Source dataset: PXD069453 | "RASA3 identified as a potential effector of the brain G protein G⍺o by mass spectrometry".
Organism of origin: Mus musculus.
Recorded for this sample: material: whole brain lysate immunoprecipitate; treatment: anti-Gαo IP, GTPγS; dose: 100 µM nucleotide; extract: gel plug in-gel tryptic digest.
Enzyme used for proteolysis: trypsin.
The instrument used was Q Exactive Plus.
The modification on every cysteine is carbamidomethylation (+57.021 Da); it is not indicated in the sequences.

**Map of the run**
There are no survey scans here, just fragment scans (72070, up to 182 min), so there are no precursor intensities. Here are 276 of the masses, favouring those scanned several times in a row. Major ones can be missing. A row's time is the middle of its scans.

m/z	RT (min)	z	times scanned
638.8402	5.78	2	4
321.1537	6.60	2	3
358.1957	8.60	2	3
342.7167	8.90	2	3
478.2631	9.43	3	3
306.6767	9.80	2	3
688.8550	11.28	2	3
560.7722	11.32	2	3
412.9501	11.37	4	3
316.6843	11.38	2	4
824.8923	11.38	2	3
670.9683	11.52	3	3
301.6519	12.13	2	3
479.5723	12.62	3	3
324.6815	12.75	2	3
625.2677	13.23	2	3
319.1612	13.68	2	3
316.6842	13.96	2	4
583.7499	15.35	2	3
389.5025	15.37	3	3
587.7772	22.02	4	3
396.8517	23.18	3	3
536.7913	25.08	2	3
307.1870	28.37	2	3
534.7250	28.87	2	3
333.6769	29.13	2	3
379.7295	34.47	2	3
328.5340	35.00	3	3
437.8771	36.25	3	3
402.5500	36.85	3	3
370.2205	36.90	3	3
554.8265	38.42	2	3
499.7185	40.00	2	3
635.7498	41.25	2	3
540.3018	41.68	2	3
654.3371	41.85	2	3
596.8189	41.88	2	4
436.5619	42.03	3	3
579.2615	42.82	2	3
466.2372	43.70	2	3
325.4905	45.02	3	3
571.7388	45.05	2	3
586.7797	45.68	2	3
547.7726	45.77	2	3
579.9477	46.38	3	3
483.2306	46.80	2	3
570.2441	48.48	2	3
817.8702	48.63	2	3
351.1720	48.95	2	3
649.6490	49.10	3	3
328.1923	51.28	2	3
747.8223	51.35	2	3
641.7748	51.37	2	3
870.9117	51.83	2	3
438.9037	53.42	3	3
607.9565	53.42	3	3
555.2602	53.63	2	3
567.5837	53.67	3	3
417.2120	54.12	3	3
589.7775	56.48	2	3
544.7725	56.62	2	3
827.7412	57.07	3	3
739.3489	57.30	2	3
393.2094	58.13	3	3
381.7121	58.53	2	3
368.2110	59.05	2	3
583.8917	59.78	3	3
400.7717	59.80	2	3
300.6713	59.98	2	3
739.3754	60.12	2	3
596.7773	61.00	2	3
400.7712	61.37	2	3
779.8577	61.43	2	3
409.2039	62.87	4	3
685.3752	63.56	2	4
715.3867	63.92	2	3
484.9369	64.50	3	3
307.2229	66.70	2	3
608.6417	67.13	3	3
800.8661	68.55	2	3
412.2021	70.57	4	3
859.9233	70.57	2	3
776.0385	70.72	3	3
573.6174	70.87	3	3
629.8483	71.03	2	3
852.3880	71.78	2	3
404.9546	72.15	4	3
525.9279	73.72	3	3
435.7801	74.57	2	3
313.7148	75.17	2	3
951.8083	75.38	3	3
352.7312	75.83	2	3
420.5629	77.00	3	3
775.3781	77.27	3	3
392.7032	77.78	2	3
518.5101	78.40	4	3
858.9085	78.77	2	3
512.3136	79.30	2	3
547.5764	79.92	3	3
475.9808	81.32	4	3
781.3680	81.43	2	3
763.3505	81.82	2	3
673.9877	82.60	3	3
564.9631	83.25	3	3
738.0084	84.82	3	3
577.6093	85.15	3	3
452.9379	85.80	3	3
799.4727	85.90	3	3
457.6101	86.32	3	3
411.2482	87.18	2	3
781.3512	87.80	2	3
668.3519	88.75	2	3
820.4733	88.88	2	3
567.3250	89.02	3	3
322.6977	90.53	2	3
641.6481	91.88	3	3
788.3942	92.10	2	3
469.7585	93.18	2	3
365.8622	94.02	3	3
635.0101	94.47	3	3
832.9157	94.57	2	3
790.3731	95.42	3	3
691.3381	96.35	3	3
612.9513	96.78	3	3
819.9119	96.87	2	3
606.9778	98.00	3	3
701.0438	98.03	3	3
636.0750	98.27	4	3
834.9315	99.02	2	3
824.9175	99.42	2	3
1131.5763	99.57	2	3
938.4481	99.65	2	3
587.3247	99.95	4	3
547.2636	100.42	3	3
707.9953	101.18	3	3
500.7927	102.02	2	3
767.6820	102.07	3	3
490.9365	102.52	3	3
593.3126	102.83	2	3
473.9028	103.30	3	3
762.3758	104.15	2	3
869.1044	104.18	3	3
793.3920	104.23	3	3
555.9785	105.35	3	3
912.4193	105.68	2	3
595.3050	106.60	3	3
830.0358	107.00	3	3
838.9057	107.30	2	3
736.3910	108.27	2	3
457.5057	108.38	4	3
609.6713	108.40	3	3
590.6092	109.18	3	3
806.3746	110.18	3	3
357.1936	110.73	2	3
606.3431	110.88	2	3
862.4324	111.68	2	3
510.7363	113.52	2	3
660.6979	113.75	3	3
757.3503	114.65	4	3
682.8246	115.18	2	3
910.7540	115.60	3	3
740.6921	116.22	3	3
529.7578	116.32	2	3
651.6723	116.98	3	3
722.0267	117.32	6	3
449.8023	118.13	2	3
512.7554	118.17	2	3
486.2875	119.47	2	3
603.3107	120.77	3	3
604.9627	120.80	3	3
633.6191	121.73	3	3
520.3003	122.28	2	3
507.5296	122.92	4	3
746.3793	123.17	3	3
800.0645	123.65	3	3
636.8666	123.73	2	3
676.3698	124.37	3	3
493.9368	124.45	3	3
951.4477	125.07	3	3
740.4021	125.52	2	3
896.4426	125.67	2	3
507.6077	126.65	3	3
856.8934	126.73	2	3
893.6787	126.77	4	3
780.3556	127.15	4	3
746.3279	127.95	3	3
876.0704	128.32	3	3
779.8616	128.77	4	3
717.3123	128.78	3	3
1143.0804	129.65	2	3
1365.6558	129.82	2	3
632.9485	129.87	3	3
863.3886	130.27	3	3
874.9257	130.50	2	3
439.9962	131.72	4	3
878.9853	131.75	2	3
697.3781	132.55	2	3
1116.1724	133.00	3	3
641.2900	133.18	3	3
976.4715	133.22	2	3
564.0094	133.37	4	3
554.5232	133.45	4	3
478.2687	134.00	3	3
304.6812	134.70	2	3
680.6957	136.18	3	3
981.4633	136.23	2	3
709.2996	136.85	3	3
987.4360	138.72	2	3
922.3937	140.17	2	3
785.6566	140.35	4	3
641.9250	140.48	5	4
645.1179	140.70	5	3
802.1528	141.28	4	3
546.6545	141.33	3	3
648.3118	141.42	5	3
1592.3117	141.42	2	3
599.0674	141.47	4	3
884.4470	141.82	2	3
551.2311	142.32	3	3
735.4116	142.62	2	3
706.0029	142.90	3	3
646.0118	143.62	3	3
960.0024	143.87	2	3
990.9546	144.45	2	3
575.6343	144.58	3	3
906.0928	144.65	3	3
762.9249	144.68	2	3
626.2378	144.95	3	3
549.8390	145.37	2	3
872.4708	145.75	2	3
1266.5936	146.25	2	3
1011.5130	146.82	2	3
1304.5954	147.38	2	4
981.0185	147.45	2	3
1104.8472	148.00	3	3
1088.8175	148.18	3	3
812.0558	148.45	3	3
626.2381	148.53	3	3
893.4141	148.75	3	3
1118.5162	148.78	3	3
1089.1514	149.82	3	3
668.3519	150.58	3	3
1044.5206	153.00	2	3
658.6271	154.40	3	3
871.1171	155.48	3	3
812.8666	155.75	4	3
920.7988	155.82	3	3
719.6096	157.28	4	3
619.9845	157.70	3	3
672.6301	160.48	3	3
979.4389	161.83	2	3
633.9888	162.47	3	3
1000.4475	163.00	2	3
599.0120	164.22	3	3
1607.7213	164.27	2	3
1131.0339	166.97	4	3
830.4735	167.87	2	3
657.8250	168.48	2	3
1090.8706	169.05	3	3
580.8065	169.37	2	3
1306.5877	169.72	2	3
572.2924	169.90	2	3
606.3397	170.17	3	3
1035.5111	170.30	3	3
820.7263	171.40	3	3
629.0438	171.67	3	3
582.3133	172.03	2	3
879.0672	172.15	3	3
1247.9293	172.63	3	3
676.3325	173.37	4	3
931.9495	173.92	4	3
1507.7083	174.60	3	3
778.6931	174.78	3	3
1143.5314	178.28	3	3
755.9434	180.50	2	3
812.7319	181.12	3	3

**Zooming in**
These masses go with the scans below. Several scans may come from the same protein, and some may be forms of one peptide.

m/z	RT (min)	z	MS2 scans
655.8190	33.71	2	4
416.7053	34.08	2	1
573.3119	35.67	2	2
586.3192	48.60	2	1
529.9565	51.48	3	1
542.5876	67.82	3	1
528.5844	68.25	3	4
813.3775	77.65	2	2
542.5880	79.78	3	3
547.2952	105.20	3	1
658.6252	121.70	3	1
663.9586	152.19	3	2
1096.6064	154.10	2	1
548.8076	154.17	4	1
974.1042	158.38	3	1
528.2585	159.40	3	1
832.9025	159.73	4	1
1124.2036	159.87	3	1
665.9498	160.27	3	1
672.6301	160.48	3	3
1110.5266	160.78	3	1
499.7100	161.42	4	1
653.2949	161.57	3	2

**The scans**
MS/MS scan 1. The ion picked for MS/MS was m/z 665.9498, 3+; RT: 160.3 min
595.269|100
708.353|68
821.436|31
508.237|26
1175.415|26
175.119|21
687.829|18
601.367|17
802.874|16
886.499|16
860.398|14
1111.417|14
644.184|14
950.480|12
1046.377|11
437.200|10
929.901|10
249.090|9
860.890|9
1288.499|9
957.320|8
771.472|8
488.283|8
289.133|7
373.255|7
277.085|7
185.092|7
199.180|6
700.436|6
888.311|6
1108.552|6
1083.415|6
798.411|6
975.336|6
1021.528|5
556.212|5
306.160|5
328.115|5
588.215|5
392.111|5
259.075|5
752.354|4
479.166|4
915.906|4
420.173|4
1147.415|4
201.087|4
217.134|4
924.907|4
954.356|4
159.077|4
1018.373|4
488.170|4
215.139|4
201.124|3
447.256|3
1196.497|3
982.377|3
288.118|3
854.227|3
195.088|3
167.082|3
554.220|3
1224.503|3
Matches: {"M[Oxidation]EDTEPFSAELLSAMMR with a sodium ion in place of a proton (+21.982 Da) (unlocalised)": 0.90}
Explained peaks:
ion	m/z
y5	595.269
y6	708.353
y7	821.436
y4	508.237
b10	1175.415
y1	175.119
y14++	802.874
b10-CH4SO	1111.417
b5	644.184
y8	950.480
b9	1046.377
y3	437.200
a2	249.090
b11	1288.499
b8-H2O	957.320
y2-NH3	289.133
b2	277.085
b7	888.311
y10	1108.552
b8	975.336
y2	306.160
b3-CH4SO	328.115
b3	392.111
b2-H2O	259.075
y13++	752.354
y16-H2O++	915.906
y3-NH3	420.173
a10	1147.415
int. AE	201.087
y16++	924.907
int. SA	159.077
a9	1018.373
int. LS	201.124
b9-CH4SO	982.377
int. SAE	288.118
b11-CH4SO	1224.503

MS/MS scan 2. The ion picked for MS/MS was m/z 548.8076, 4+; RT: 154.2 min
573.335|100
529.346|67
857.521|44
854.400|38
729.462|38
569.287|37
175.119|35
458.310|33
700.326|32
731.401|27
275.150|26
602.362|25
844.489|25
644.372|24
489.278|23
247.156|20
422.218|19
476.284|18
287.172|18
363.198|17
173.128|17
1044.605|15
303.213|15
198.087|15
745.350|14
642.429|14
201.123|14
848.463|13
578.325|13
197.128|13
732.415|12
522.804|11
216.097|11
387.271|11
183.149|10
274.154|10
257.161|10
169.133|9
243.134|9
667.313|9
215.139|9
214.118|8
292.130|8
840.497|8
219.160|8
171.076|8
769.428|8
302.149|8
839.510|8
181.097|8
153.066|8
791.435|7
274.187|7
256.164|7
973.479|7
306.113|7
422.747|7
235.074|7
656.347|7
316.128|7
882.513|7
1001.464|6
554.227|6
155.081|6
Matches: {"[Acetyl]-QYKPVVYSNTIQSLAAIVR": 0.80}
Explained peaks:
ion	m/z
y5	529.346
y8	857.521
y7	729.462
y1	175.119
y4	458.310
y6	642.429
y3	387.271
y2-NH3	257.161
y8-NH3	840.497
b1	171.076
y8-H2O	839.510
y2	274.187
int. LAA	256.164
b2-H2O	316.128

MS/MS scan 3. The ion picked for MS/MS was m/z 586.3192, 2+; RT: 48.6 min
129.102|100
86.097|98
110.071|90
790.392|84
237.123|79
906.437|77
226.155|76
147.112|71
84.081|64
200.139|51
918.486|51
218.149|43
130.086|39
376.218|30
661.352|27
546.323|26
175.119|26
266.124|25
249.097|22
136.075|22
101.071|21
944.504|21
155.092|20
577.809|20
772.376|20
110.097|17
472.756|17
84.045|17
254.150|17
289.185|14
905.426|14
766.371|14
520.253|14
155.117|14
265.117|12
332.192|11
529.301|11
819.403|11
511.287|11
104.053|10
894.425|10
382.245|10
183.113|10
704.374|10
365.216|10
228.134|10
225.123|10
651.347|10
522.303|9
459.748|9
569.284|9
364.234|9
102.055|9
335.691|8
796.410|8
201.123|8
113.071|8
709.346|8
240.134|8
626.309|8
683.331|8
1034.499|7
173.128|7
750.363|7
Matches: {"[Delta:H(2)C(2)]-NLKEDGISAAK": 0.80}
Explained peaks:
ion	m/z
y1-H2O	129.102
imm L/I	86.097
y8	790.392
b2-NH3	237.123
a2	226.155
y1	147.112
imm K-NH3	84.081
y2-H2O	200.139
y9	918.486
y2	218.149
y1-NH3	130.086
y4	376.218
y7	661.352
y6	546.323
parent-NH3++	577.809
y8-H2O	772.376
imm E-H2O	84.045
b2	254.150
y3	289.185
y6-NH3	529.301
b4	511.287
b3	382.245
b3-NH3	365.216
y9++	459.748
b3-H2O	364.234
imm E	102.055
b7	796.410
y2-NH3	201.123
a1	113.071
b5	626.309
b6	683.331

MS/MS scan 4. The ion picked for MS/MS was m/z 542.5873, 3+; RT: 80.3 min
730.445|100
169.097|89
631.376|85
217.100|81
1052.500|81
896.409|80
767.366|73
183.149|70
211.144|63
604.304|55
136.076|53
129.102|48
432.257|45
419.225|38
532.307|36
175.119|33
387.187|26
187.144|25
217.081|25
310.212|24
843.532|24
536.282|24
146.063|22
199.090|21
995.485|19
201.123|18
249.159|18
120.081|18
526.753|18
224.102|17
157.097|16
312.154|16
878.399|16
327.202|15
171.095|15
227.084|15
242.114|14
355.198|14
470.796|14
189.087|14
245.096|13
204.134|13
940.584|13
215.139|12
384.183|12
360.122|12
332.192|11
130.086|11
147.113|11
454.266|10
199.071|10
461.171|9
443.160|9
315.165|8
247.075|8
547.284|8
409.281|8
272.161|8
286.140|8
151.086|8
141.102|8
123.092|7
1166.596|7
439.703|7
Matches: {"[Acetyl]-AMDTLGVEYGDKER": 0.80}
Explained peaks:
ion	m/z
a2	217.100
y9	1052.500
y7	896.409
y6	767.366
y5	604.304
imm Y	136.076
y3	432.257
y1	175.119
int. DTLG	387.187
y8	995.485
y9++	526.753
y7-H2O	878.399
b2-H2O	227.084
b2	245.096
y6++	384.183
b3	360.122
b4	461.171
b4-H2O	443.160
y4	547.284
int. TLG	272.161
int. GVE	286.140
y7-H2O++	439.703

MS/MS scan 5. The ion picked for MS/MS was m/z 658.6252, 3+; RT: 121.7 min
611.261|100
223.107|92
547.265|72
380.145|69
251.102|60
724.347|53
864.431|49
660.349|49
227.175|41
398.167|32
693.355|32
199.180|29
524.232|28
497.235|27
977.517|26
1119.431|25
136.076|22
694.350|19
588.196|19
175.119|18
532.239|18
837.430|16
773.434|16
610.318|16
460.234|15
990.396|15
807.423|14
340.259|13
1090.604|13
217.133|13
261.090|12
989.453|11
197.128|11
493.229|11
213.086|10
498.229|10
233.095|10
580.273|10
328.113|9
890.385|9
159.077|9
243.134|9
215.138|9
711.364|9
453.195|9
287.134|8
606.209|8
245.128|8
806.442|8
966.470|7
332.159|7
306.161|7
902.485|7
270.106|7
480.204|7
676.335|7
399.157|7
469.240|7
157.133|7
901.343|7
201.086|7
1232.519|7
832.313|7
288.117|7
Matches: {"MEDTEPFSAELLSAM[Oxidation]MR": 0.85, "MEDTEPFSAELLSAMM[Oxidation]R": 0.15}
The site of the modification is ambiguous.
Explained peaks for the leading candidate:
ion	m/z
y5	611.261
y5-CH4SO	547.265
y6	724.347
y6-CH4SO	660.349
y4	524.232
b10-H2O	1119.431
b5-H2O	588.196
y1	175.119
int. PFSAE	532.239
y7	837.430
y7-CH4SO	773.434
y4-CH4SO	460.234
b9-H2O	990.396
b2	261.090
a2	233.095
y3	453.195
b5	606.209
y8	966.470
int. PFS	332.159
y2	306.161
int. SAE-H2O	270.106
b11-H2O	1232.519
b7-H2O	832.313
int. SAE	288.117

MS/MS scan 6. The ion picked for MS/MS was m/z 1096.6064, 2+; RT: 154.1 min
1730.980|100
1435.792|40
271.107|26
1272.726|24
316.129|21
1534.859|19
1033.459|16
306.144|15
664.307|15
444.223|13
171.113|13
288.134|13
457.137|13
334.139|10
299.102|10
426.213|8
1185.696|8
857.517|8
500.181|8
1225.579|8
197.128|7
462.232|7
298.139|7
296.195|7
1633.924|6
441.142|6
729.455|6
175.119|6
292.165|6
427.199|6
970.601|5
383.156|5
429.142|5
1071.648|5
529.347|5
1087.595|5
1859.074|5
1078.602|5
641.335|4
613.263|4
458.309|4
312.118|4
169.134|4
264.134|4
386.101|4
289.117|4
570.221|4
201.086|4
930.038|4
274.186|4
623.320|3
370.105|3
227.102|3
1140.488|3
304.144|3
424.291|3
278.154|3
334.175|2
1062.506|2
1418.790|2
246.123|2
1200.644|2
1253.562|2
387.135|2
Matches: {"[Acetyl]-QYKPVVYSNTIQSLAAIVR": 0.70}
Explained peaks:
ion	m/z
y16	1730.980
y13	1435.792
y12	1272.726
b2-H2O	316.129
y14	1534.859
a2	306.144
b3-H2O	444.223
b2	334.139
y11	1185.696
y8	857.517
int. PV	197.128
b3	462.232
int. PVV	296.195
y15	1633.924
y7	729.455
y1	175.119
int. YK	292.165
y9	970.601
y10	1071.648
y5	529.347
parent-H2O++	1087.595
y17	1859.074
b5-NH3	641.335
y4	458.309
int. PV-CO	169.134
y17++	930.038
y2	274.186
int. KPVV	424.291

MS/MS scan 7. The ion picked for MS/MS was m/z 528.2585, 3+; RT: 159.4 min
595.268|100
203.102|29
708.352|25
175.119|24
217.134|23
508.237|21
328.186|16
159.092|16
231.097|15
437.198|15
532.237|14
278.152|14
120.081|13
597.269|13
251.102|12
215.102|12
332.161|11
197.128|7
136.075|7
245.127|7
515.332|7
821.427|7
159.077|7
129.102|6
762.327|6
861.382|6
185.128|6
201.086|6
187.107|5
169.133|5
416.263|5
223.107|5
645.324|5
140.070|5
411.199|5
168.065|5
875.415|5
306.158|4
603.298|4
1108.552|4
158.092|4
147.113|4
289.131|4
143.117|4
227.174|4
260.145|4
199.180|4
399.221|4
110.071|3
Compared with scan 1, the neutral mass is about 413.07 Da lighter. Shared peaks include that scan's y1, y2, y3, y4, y5, y6, y7 and y10. Shifted by that mass: scan 1's b10 to 762.327 (b7 here), b11 to 875.415 (b8 here).
Matches: {"TEPFSAELLSAMMR": 0.99}
Explained peaks:
ion	m/z
y5	595.268
a2	203.102
y6	708.352
y1	175.119
int. PF-CO	217.134
y4	508.237
b2	231.097
y3	437.198
int. PFSAE	532.237
imm F	120.081
int. PFS	332.161
int. PF	245.127
y7	821.427
int. SA	159.077
b7	762.327
int. AE	201.086
int. PFSAEL	645.324
b8	875.415
y2	306.158
y10	1108.552
y1-NH3	158.092
y2-NH3	289.131
int. LL	227.174
int. LL-CO	199.180

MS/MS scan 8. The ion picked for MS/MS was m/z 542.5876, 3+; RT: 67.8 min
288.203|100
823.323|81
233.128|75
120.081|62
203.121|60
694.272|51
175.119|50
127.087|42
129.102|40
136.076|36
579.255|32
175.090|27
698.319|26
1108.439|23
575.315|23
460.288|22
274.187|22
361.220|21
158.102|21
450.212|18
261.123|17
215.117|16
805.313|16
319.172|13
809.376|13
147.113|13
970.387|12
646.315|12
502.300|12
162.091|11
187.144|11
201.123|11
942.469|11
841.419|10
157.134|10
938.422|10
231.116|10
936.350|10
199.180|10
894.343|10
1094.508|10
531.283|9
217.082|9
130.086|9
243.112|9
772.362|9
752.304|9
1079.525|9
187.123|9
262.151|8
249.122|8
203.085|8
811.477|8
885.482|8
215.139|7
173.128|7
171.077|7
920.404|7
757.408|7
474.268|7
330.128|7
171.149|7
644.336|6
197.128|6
Matches: {"AMDTLGVEYGDK[Acetyl]ER": 0.40}
Explained peaks:
ion	m/z
y1	175.119
imm Y	136.076
a2	175.090
y6	809.376
y5	646.315
y7	938.422
y9	1094.508
b2	203.085
y7-H2O	920.404
y3	474.268

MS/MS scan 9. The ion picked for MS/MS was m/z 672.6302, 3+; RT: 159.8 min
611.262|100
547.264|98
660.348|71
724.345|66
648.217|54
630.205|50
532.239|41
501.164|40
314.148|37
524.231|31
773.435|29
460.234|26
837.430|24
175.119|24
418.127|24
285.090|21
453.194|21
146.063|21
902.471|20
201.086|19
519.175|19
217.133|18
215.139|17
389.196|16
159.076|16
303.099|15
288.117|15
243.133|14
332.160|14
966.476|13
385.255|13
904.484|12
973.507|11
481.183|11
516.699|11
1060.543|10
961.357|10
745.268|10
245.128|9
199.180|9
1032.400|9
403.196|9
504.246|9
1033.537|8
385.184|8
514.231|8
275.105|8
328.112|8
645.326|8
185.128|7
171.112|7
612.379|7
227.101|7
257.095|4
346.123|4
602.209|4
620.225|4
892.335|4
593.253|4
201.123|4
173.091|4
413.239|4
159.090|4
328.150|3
Relative to scan 5, the neutral mass is about 42.02 Da heavier. The peaks in common include scan 5's y1, y3, y4, y5, y6, y7 and y8. Shifted by that mass: scan 5's b2 to 303.099, b5 to 648.217.
Matches: {"[Acetyl]-MEDTEPFSAELLSAMM[Oxidation]R": 0.55, "[Acetyl]-MEDTEPFSAELLSAM[Oxidation]MR": 0.35}
The site of the modification is ambiguous.
Explained peaks for the leading candidate:
ion	m/z
y5	611.262
y5-CH4SO	547.264
y6-CH4SO	660.348
y6	724.345
b5	648.217
b5-H2O	630.205
int. PFSAE	532.239
b4-H2O	501.164
int. PFS-H2O	314.148
y4	524.231
y7-CH4SO	773.435
y4-CH4SO	460.234
y7	837.430
y1	175.119
b3	418.127
b2-H2O	285.090
y3	453.194
a1	146.063
y8-CH4SO	902.471
int. AE	201.086
b4	519.175
int. PF-CO	217.133
int. EL-CO	215.139
y3-CH4SO	389.196
int. SA	159.076
b2	303.099
int. SAE	288.117
int. EL	243.133
int. PFS	332.160
y8	966.476
y9-CH4SO	973.507
y10-CH4SO	1060.543
b8-H2O	961.357
b6	745.268
int. PF	245.128
b9-H2O	1032.400
int. PFSA	403.196
a2	275.105
int. EDT-H2O	328.112
int. PFSAEL	645.326
y3++	227.101
int. EDT	346.123
a5	620.225
b7	892.335
y5-H2O	593.253
int. LS	201.123
int. AE-CO	173.091
int. TEP	328.150

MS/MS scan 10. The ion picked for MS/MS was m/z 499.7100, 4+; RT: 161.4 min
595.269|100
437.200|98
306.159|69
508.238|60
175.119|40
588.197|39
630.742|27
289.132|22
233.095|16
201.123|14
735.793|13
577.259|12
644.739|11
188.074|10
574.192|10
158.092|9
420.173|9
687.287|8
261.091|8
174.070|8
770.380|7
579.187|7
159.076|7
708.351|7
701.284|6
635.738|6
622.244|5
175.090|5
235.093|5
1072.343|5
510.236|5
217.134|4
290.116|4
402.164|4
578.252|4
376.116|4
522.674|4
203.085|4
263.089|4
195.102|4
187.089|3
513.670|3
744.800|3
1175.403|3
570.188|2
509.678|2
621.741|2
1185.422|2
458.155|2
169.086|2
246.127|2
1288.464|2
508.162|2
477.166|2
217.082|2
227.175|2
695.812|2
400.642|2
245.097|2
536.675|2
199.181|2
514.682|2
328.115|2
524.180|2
Compared with scan 5, this peptide measures about 21.96 Da heavier. Recurring here: that scan's b2, y1 and y2.
Matches: {"MEDTEPFSAELLSAMMR with a calcium ion in place of two protons (+37.947 Da) (unlocalised)": 0.90}
Explained peaks:
ion	m/z
y5	595.269
y3	437.200
y2	306.159
y4	508.238
y1	175.119
b5-H2O	588.197
y2-NH3	289.132
a2	233.095
int. LS	201.123
y5-H2O	577.259
y1-NH3	158.092
y3-NH3	420.173
b2	261.091
int. SA	159.076
y6	708.351
int. AM-CO	175.090
int. MM-CO	235.093
int. SAM	290.116
b3	376.116
int. AM	203.085
int. MM	263.089
int. PFSAE[Cation:Ca]	570.188
b11	1288.464
b4	477.166
int. DT	217.082
int. LL	227.175
y12++	695.812
int. LL-CO	199.181

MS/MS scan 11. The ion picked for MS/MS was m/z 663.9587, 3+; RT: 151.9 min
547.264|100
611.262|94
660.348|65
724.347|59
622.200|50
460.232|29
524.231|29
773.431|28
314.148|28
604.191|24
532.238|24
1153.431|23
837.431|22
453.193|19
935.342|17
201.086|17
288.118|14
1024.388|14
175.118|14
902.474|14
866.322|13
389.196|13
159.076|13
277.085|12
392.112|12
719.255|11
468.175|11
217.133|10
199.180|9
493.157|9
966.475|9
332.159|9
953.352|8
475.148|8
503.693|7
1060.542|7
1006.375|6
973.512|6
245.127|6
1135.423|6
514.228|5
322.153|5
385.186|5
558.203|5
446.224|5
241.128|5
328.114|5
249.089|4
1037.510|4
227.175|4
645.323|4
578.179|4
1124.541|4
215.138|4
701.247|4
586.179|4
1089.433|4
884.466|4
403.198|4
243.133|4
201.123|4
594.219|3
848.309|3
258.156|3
Compared with scan 5, the neutral mass is about 16.00 Da heavier. Shared peaks include scan 5's y1, y3, y4, y5, y6, y7 and y8. Moved by the same mass: that scan's b2 to 277.085, b5 to 622.200, y2 to 322.153.
Matches: {"M[Oxidation]EDTEPFSAELLSAMM[Oxidation]R": 0.95}
Explained peaks:
ion	m/z
y5-CH4SO	547.264
y5	611.262
y6-CH4SO	660.348
y6	724.347
b5	622.200
y4-CH4SO	460.232
y4	524.231
y7-CH4SO	773.431
int. PFS-H2O	314.148
b5-H2O	604.191
int. PFSAE	532.238
b10	1153.431
y7	837.431
y3	453.193
b8-H2O	935.342
int. AE	201.086
int. SAE	288.118
b9	1024.388
y1	175.118
y8-CH4SO	902.474
b7	866.322
y3-CH4SO	389.196
int. SA	159.076
b2	277.085
b3	392.112
b6	719.255
int. PF-CO	217.133
int. LL-CO	199.180
b4	493.157
y8	966.475
int. PFS	332.159
b8	953.352
b4-H2O	475.148
y10-CH4SO	1060.542
b9-H2O	1006.375
y9-CH4SO	973.512
int. PF	245.127
b10-H2O	1135.423
y2	322.153
b5-CH4SO	558.203
b3-CH4SO	328.114
a2	249.089
y9	1037.510
int. LL	227.175
int. PFSAEL	645.323
y10	1124.541
int. EL-CO	215.138
b6-H2O	701.247
b10-CH4SO	1089.433
int. PFSA	403.198
int. EL	243.133
int. LS	201.123
b7-H2O	848.309
y2-CH4SO	258.156

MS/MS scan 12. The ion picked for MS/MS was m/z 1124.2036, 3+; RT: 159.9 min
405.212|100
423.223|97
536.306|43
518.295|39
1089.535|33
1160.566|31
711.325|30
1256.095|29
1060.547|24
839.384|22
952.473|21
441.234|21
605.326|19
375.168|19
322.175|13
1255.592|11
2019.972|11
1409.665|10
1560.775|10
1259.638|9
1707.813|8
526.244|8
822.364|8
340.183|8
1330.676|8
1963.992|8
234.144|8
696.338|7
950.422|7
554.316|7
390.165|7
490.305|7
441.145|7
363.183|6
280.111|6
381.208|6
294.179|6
Matches: {"[Acetyl]-SPLTICFPEYTGPSAFTEAVAHIQGQYESK": 0.85}
Explained peaks:
ion	m/z
b4-H2O	423.223
b5-H2O	536.306
y9	1089.535
y10	1160.566
y6	711.325
y23++ M+1	1256.095
y7	839.384
y8	952.473
b4	441.234
int. TIC	375.168
b3-H2O	322.175
y23++	1255.592
y19	2019.972
y14	1560.775
y11	1259.638
y15	1707.813
y4	526.244
y7-NH3	822.364
b3	340.183
y12	1330.676
y2	234.144
b6-H2O	696.338
b5	554.316
int. PEY	390.165
y3	363.183

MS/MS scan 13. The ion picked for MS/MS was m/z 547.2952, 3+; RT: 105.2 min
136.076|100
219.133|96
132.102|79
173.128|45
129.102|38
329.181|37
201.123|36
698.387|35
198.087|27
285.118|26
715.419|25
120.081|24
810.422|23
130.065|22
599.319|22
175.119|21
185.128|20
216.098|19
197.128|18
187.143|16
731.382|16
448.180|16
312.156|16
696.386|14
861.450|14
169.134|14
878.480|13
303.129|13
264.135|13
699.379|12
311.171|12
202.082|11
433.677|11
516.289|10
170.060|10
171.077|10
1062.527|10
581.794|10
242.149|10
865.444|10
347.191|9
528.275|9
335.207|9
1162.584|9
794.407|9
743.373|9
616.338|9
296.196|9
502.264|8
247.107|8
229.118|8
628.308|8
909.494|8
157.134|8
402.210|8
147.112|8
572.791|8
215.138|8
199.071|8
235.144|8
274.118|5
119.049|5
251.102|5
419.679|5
Matches: {"QYKPVVYSNTIQSL": 0.90}
Explained peaks:
ion	m/z
imm Y	136.076
y2	219.133
y1	132.102
y3-H2O	329.181
y2-H2O	201.123
b6-NH3	698.387
int. NT-H2O	198.087
int. SNT-H2O	285.118
b6	715.419
b5-NH3	599.319
int. NT	216.098
int. PV	197.128
int. TI-CO	187.143
b7-NH3	861.450
int. PV-CO	169.134
b7	878.480
int. SNT	303.129
a2	264.135
int. SN	202.082
b9-NH3	1062.527
b10-H2O++	581.794
int. IQ	242.149
y3	347.191
b10-H2O	1162.584
b5	616.338
int. PVV	296.196
b3-H2O	402.210
int. TI	215.138
b2-H2O	274.118
int. YS	251.102

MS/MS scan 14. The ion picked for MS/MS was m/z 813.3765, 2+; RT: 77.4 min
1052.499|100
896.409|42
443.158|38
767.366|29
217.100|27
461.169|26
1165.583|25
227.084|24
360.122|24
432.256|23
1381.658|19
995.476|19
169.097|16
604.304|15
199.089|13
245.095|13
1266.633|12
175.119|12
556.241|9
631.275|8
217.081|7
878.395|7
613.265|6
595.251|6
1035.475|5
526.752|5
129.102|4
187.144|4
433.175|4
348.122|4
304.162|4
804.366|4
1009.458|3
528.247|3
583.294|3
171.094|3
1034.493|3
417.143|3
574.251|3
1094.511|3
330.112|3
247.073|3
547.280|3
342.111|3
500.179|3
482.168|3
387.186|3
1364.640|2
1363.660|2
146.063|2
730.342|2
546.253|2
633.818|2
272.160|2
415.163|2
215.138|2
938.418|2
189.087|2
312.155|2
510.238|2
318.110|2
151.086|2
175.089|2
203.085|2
Matches: {"[Acetyl]-AMDTLGVEYGDKER": 0.80}
Explained peaks:
ion	m/z
y9	1052.499
y7	896.409
b4-H2O	443.158
y6	767.366
a2	217.100
b4	461.169
y10	1165.583
b2-H2O	227.084
b3	360.122
y3	432.256
y12	1381.658
y8	995.476
y5	604.304
b2	245.095
y11	1266.633
y1	175.119
b5-H2O	556.241
b6	631.275
int. DT	217.081
y7-H2O	878.395
b6-H2O	613.265
y9-NH3	1035.475
y9++	526.752
int. TL-CO	187.144
a4	433.175
int. MDT	348.122
y2	304.162
parent-H2O++	804.366
y10++	583.294
y9-H2O	1034.493
b5	574.251
int. MDT-H2O	330.112
int. MD	247.073
y4	547.280
b3-H2O	342.111
int. DTLG	387.186
y12-NH3	1364.640
b7	730.342
y11++	633.818
int. TLG	272.160
int. TL	215.138
int. DT-CO	189.087

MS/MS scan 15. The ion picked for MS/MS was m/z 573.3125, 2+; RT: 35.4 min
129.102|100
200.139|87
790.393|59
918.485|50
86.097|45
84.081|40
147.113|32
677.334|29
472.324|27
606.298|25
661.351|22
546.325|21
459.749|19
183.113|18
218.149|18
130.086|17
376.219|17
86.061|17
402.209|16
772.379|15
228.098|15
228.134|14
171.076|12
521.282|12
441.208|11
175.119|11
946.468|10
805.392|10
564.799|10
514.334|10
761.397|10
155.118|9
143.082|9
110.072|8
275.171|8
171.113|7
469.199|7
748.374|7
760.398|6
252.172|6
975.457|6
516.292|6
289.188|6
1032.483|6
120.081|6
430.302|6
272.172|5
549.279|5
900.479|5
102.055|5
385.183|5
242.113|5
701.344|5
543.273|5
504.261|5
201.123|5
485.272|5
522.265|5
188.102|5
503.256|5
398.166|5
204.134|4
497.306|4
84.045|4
Matches: {"NLKEDGISAAK": 0.99}
Explained peaks:
ion	m/z
y1-H2O	129.102
a2	200.139
y8	790.393
y9	918.485
imm L/I	86.097
imm K-NH3	84.081
y1	147.113
y7	661.351
y6	546.325
y9++	459.749
y2	218.149
y1-NH3	130.086
y4	376.219
y8-H2O	772.379
b2	228.134
parent-NH3++	564.799
int. AA	143.082
int. GI	171.113
y10++	516.292
y3	289.188
y9-H2O	900.479
imm E	102.055
y2-NH3	201.123
b4	485.272
imm E-H2O	84.045

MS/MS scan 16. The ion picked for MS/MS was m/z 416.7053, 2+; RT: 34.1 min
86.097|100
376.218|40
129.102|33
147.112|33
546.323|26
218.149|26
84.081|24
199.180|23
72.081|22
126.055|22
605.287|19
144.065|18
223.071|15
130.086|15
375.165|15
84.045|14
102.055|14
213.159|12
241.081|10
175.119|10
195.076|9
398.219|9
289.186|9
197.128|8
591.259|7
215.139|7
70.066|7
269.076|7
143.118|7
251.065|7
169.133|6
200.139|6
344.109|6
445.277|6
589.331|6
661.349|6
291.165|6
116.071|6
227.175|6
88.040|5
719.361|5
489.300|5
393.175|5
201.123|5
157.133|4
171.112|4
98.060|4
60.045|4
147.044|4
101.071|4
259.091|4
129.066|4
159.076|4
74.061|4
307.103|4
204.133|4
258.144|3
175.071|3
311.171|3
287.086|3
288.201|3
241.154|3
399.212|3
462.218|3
Compared with scan 15, this peptide measures about 313.21 Da lighter. The peaks in common include that scan's y1, y2, y3, y4, y6 and y7.
Matches: {"[Acetyl]-EDGISAAK": 0.90}
Explained peaks:
ion	m/z
imm L/I	86.097
y4	376.218
y1-H2O	129.102
y1	147.112
y6	546.323
y2	218.149
imm K-NH3	84.081
a1	144.065
y1-NH3	130.086
imm E-H2O	84.045
imm E	102.055
y3	289.186
b2-H2O	269.076
int. GI-CO	143.118
y2-H2O	200.139
b3	344.109
y7	661.349
imm D	88.040
y5	489.300
y2-NH3	201.123
int. GI	171.112
imm S	60.045
a2	259.091
int. SA	159.076
int. GIS	258.144
b2	287.086

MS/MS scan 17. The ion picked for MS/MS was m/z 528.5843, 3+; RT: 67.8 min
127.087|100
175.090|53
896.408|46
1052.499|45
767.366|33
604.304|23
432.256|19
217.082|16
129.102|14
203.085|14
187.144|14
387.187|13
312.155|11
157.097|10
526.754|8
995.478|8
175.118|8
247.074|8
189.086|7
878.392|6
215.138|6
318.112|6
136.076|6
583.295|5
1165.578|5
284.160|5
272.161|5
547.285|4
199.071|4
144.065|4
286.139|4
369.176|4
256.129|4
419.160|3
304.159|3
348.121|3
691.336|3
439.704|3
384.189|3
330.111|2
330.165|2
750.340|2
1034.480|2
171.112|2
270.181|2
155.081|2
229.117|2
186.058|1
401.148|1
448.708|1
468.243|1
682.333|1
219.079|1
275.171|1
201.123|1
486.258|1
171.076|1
Matches: {"AMDTLGVEYGDKER": 0.99}
Explained peaks:
ion	m/z
a2	175.090
y7	896.408
y9	1052.499
y6	767.366
y5	604.304
y3	432.256
int. DT	217.082
int. GV-CO	129.102
b2	203.085
int. TL-CO	187.144
int. DTLG	387.187
int. DTL-H2O	312.155
int. GV	157.097
y9++	526.754
y8	995.478
y1	175.118
int. MD	247.074
int. DT-CO	189.086
y7-H2O	878.392
int. TL	215.138
b3	318.112
imm Y	136.076
y10++	583.295
y10	1165.578
int. TLG	272.161
y4	547.285
int. DT-H2O	199.071
int. GVE	286.139
b4	419.160
y2	304.159
int. MDT	348.121
y12++	691.336
y7-H2O++	439.704
y6++	384.189
int. MDT-H2O	330.111
int. DTL	330.165
y6-NH3	750.340
y9-H2O	1034.480
int. LG	171.112
int. LGV	270.181
int. VE	229.117
b4-H2O	401.148
y7++	448.708
y12-H2O++	682.333
int. MD-CO	219.079
int. VE-CO	201.123

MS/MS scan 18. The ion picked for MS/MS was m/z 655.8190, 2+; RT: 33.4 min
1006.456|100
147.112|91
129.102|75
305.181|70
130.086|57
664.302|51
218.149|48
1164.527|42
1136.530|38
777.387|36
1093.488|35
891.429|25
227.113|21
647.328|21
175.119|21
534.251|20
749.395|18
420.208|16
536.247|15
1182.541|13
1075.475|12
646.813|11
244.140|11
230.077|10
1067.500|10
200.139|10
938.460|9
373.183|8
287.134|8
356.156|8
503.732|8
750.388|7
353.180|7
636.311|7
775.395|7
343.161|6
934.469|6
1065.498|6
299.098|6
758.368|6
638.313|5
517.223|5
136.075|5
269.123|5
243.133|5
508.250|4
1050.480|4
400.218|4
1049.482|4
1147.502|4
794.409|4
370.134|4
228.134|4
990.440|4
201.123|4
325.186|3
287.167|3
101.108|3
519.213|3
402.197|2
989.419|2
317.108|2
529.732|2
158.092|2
Matches: {"SREYQLNDSAK": 0.99}
Explained peaks:
ion	m/z
b8	1006.456
y1	147.112
y1-H2O	129.102
y3	305.181
y1-NH3	130.086
b5	664.302
y2	218.149
b10	1164.527
a10	1136.530
b6	777.387
b9	1093.488
b7	891.429
b2-NH3	227.113
y6	647.328
y5	534.251
a6	749.395
y4	420.208
b4	536.247
b9-H2O	1075.475
parent-H2O++	646.813
b2	244.140
int. ND	230.077
y9	1067.500
y2-H2O	200.139
y8	938.460
b3	373.183
b3-NH3	356.156
b8++	503.732
a5	636.311
y7	775.395
int. LND	343.161
a9	1065.498
int. NDS-H2O	299.098
y7-NH3	758.368
y5-NH3	517.223
imm Y	136.075
a4	508.250
y9-NH3	1050.480
y9-H2O	1049.482
b10-NH3	1147.502
int. LN	228.134
y2-NH3	201.123
y3-H2O	287.167
imm K	101.108
y4-H2O	402.197
int. NDS	317.108

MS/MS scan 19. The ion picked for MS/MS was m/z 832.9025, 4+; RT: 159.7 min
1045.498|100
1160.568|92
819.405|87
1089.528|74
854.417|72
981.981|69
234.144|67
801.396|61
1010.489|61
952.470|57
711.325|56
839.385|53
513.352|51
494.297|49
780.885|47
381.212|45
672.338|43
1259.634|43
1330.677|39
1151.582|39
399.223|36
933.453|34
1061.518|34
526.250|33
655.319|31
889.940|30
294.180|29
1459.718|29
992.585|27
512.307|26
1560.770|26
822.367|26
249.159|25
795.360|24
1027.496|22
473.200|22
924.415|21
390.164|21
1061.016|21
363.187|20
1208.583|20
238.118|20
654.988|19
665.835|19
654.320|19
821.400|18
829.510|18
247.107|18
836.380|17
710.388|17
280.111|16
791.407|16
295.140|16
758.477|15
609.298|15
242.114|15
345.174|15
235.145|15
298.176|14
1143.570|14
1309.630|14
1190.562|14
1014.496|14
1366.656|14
Compared with scan 12, this peptide measures about 42.01 Da lighter. The peaks in common include scan 12's y6, y7, y8, y9, y10, y11, y12 and y14. Shifted by that mass: that scan's b3 to 298.176, b4 to 399.223, b5 to 512.307.
Matches: {"SPLTICFPEYTGPSAFTEAVAHIQGQYESK": 0.99}
Explained peaks:
ion	m/z
b9	1045.498
y10	1160.568
b7	819.405
y9	1089.528
y15++	854.417
y18++	981.981
y2	234.144
b7-H2O	801.396
y19++	1010.489
y8	952.470
y6	711.325
y7	839.385
b5-H2O	494.297
y14++	780.885
b4-H2O	381.212
b6	672.338
y11	1259.634
y12	1330.677
b4	399.223
y17++	933.453
y20++ M+1	1061.518
y4	526.250
y18+++ M+1	655.319
y16++	889.940
y13	1459.718
b5	512.307
y14	1560.770
y7-NH3	822.367
b9-H2O	1027.496
int. PEY	390.164
y20++	1061.016
y3	363.187
y18+++	654.988
y12++	665.835
a7	791.407
int. GPS	242.114
y3-H2O	345.174
b3	298.176
b10-H2O	1190.562

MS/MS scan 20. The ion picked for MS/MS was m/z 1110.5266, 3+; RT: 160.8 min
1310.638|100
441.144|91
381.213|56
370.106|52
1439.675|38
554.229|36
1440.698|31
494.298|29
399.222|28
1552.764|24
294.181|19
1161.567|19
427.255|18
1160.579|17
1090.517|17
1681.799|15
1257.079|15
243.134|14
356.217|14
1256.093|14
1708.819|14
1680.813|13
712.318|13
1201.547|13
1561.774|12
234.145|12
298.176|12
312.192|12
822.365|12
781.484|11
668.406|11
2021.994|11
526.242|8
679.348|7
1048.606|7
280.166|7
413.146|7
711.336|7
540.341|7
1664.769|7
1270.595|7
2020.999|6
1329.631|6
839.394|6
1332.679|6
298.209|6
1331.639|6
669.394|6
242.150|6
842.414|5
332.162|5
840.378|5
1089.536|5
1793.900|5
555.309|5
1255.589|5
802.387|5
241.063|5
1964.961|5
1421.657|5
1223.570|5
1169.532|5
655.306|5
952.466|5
Compared with scan 19, this peptide measures about 0.98 Da heavier. Shared peaks include scan 19's b3, b4, y2 and y4. Moved by the same mass: that scan's y6 to 712.318, y7 to 840.378, y9 to 1090.517, y10 to 1161.567, y12 to 1331.639.
Matches: {"SPLTICFPEYTGPSAFTEAVAHIQGQ[Deamidated]YESK": 0.75, "SPLTICFPEYTGPSAFTEAVAHIQ[Deamidated]GQYESK": 0.10}
The site of the modification is ambiguous.
Explained peaks for the leading candidate:
ion	m/z
b4-H2O	381.213
b5-H2O	494.298
b4	399.222
int. PLT-H2O	294.181
y10	1161.567
y9	1090.517
y23++	1256.093
y15	1708.819
y6	712.318
y14	1561.774
y2	234.145
b3	298.176
int. PLT	312.192
y7-H2O	822.365
y19 M+1	2021.994
y4	526.242
b3-H2O	280.166
y19	2020.999
y24++	1329.631
y12	1331.639
int. AVA	242.150
y7	840.378
y5	655.306

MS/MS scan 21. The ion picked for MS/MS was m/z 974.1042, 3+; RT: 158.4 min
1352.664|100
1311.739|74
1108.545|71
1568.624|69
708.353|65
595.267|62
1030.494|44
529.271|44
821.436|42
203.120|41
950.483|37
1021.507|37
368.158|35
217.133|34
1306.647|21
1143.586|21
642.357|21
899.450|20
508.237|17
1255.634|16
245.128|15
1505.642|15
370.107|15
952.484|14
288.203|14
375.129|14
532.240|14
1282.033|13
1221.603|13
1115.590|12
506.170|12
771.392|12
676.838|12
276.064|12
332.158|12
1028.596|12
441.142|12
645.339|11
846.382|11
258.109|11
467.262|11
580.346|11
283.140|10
Relative to scan 1, the neutral mass is about 924.46 Da heavier. Shared peaks include that scan's y4, y5, y6, y7, y8 and y10. Moved by the same mass: that scan's b5 to 1568.624 (b13 here).
Matches: {"MVCDVVSRM[Oxidation]EDTEPFSAELLSAMMR": 0.85}
Explained peaks:
ion	m/z
y12	1352.664
y10	1108.545
b13	1568.624
y6	708.353
y5	595.267
y7	821.436
a2	203.120
y8	950.483
y9	1021.507
int. PF-CO	217.133
y4	508.237
int. PF	245.128
int. VCD	375.129
int. PFSAE	532.240
b4	506.170
y12++	676.838
int. CD	276.064
int. PFS	332.158

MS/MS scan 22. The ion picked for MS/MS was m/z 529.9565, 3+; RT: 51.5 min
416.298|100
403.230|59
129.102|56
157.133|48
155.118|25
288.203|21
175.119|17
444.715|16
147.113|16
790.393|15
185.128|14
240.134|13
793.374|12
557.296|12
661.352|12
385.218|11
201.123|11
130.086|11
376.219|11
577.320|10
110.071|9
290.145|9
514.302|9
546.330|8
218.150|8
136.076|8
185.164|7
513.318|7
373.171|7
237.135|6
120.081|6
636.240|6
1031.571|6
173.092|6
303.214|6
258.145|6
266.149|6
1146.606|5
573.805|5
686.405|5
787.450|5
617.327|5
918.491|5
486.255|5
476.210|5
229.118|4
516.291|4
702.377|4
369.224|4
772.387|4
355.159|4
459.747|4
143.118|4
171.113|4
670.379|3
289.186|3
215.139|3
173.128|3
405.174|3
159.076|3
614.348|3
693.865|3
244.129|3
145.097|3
Relative to scan 15, this peptide measures about 442.24 Da heavier. Recurring here: that scan's y3, y4, y6, y7, y8, y9, y9++ and y10++. Shifted by that mass: that scan's b2 to 670.379 (b6 here).
Matches: {"AIEKN[Deamidated]LKEDGISAAK": 0.99}
Explained peaks:
ion	m/z
y1-H2O	129.102
a2	157.133
y1	147.113
y8	790.393
b2	185.128
int. GIS-H2O	240.134
b5	557.296
y7	661.352
y2-NH3	201.123
y1-NH3	130.086
y4	376.219
y6	546.330
y2	218.150
int. EKN[Deamidated]	373.171
y10	1031.571
int. GIS	258.145
y11	1146.606
y11++	573.805
y9	918.491
int. IEKN[Deamidated]	486.255
y10++	516.291
y13++	702.377
y8-H2O	772.387
int. EKN[Deamidated]-H2O	355.159
y9++	459.747
b6	670.379
y3	289.186
y13-NH3++	693.865
y3++	145.097

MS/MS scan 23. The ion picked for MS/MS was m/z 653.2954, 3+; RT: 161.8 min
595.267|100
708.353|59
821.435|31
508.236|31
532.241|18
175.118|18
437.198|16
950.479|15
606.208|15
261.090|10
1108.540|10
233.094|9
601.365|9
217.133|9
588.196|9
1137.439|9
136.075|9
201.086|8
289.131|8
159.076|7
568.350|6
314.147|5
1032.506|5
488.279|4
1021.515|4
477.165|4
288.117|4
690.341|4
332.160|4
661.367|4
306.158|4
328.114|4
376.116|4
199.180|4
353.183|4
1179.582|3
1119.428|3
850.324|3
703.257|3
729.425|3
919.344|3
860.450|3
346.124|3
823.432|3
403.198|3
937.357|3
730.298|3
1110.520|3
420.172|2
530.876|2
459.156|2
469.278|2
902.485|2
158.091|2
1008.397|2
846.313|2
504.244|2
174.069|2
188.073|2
Relative to scan 5, this peptide measures about 15.99 Da lighter. The peaks in common include that scan's b2, b5, y1 and y2. Shifted by that mass: scan 5's y3 to 437.198, y4 to 508.236, y5 to 595.267, y6 to 708.353, y7 to 821.435.
Matches: {"MEDTEPFSAELLSAMMR": 0.99}
Explained peaks:
ion	m/z
y5	595.267
y6	708.353
y7	821.435
y4	508.236
int. PFSAE	532.241
y1	175.118
y3	437.198
y8	950.479
b5	606.208
b2	261.090
y10	1108.540
a2	233.094
b5-H2O	588.196
b10	1137.439
int. AE	201.086
y2-NH3	289.131
int. SA	159.076
int. PFS-H2O	314.147
y9	1021.515
b4	477.165
int. SAE	288.117
y6-H2O	690.341
int. PFS	332.160
y2	306.158
int. EDT-H2O	328.114
b3	376.116
b10-H2O	1119.428
b7	850.324
b6	703.257
b8-H2O	919.344
int. EDT	346.124
int. PFSA	403.198
b8	937.357
y3-NH3	420.172
b4-H2O	459.156
y1-NH3	158.091
b9	1008.397

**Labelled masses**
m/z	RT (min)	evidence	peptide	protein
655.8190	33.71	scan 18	SREYQLNDSAK	Gnao1
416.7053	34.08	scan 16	[Acetyl]-EDGISAAK	Gnao1
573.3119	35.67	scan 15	NLKEDGISAAK	Gnao1
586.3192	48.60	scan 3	[Delta:H(2)C(2)]-NLKEDGISAAK (uncertain)	Gnao1, if the peptide is right
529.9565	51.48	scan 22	AIEKN[Deamidated]LKEDGISAAK	Gnao1
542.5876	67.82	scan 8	AMDTLGVEYGDK[Acetyl]ER (only a guess)	Gnao1, if the peptide is right
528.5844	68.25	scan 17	AMDTLGVEYGDKER	Gnao1
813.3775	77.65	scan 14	[Acetyl]-AMDTLGVEYGDKER (uncertain)	Gnao1, if the peptide is right
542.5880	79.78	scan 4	[Acetyl]-AMDTLGVEYGDKER (uncertain)	Gnao1, if the peptide is right
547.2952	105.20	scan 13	QYKPVVYSNTIQSL	Gnao1
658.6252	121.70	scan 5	MEDTEPFSAELLSAM[Oxidation]MR (site uncertain)	Gnao1
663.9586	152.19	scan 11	M[Oxidation]EDTEPFSAELLSAMM[Oxidation]R	Gnao1
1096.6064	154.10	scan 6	[Acetyl]-QYKPVVYSNTIQSLAAIVR (uncertain)	Gnao1, if the peptide is right
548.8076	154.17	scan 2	[Acetyl]-QYKPVVYSNTIQSLAAIVR (uncertain)	Gnao1, if the peptide is right
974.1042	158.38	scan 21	MVCDVVSRM[Oxidation]EDTEPFSAELLSAMMR	Gnao1
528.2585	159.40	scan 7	TEPFSAELLSAMMR	Gnao1
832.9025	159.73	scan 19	SPLTICFPEYTGPSAFTEAVAHIQGQYESK	a variant or close relative of Gnao1
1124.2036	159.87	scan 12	[Acetyl]-SPLTICFPEYTGPSAFTEAVAHIQGQYESK	a variant or close relative of Gnao1
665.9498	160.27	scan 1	M[Oxidation]EDTEPFSAELLSAMMR + a sodium ion in place of a proton (+21.982 Da) (site open)	Gnao1
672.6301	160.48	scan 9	[Acetyl]-MEDTEPFSAELLSAMM[Oxidation]R (site uncertain)	Gnao1
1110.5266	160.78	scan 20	SPLTICFPEYTGPSAFTEAVAHIQGQ[Deamidated]YESK (site uncertain)	a variant or close relative of Gnao1
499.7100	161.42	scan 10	MEDTEPFSAELLSAMMR and a calcium ion in place of two protons (+37.947 Da), position not fixed by the fragments	Gnao1
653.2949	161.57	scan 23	MEDTEPFSAELLSAMMR	Gnao1

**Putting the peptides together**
- Scans 1, 5, 7, 9, 10, 11, 12, 13, 15, 16, 17, 18, 19, 20, 21, 22 and 23: 10 peptides of Guanine nucleotide-binding protein G(o) subunit alpha (Gnao1, P18872) or of its close relatives. Scans 2, 3, 4, 6, 8 and 14 may belong here too.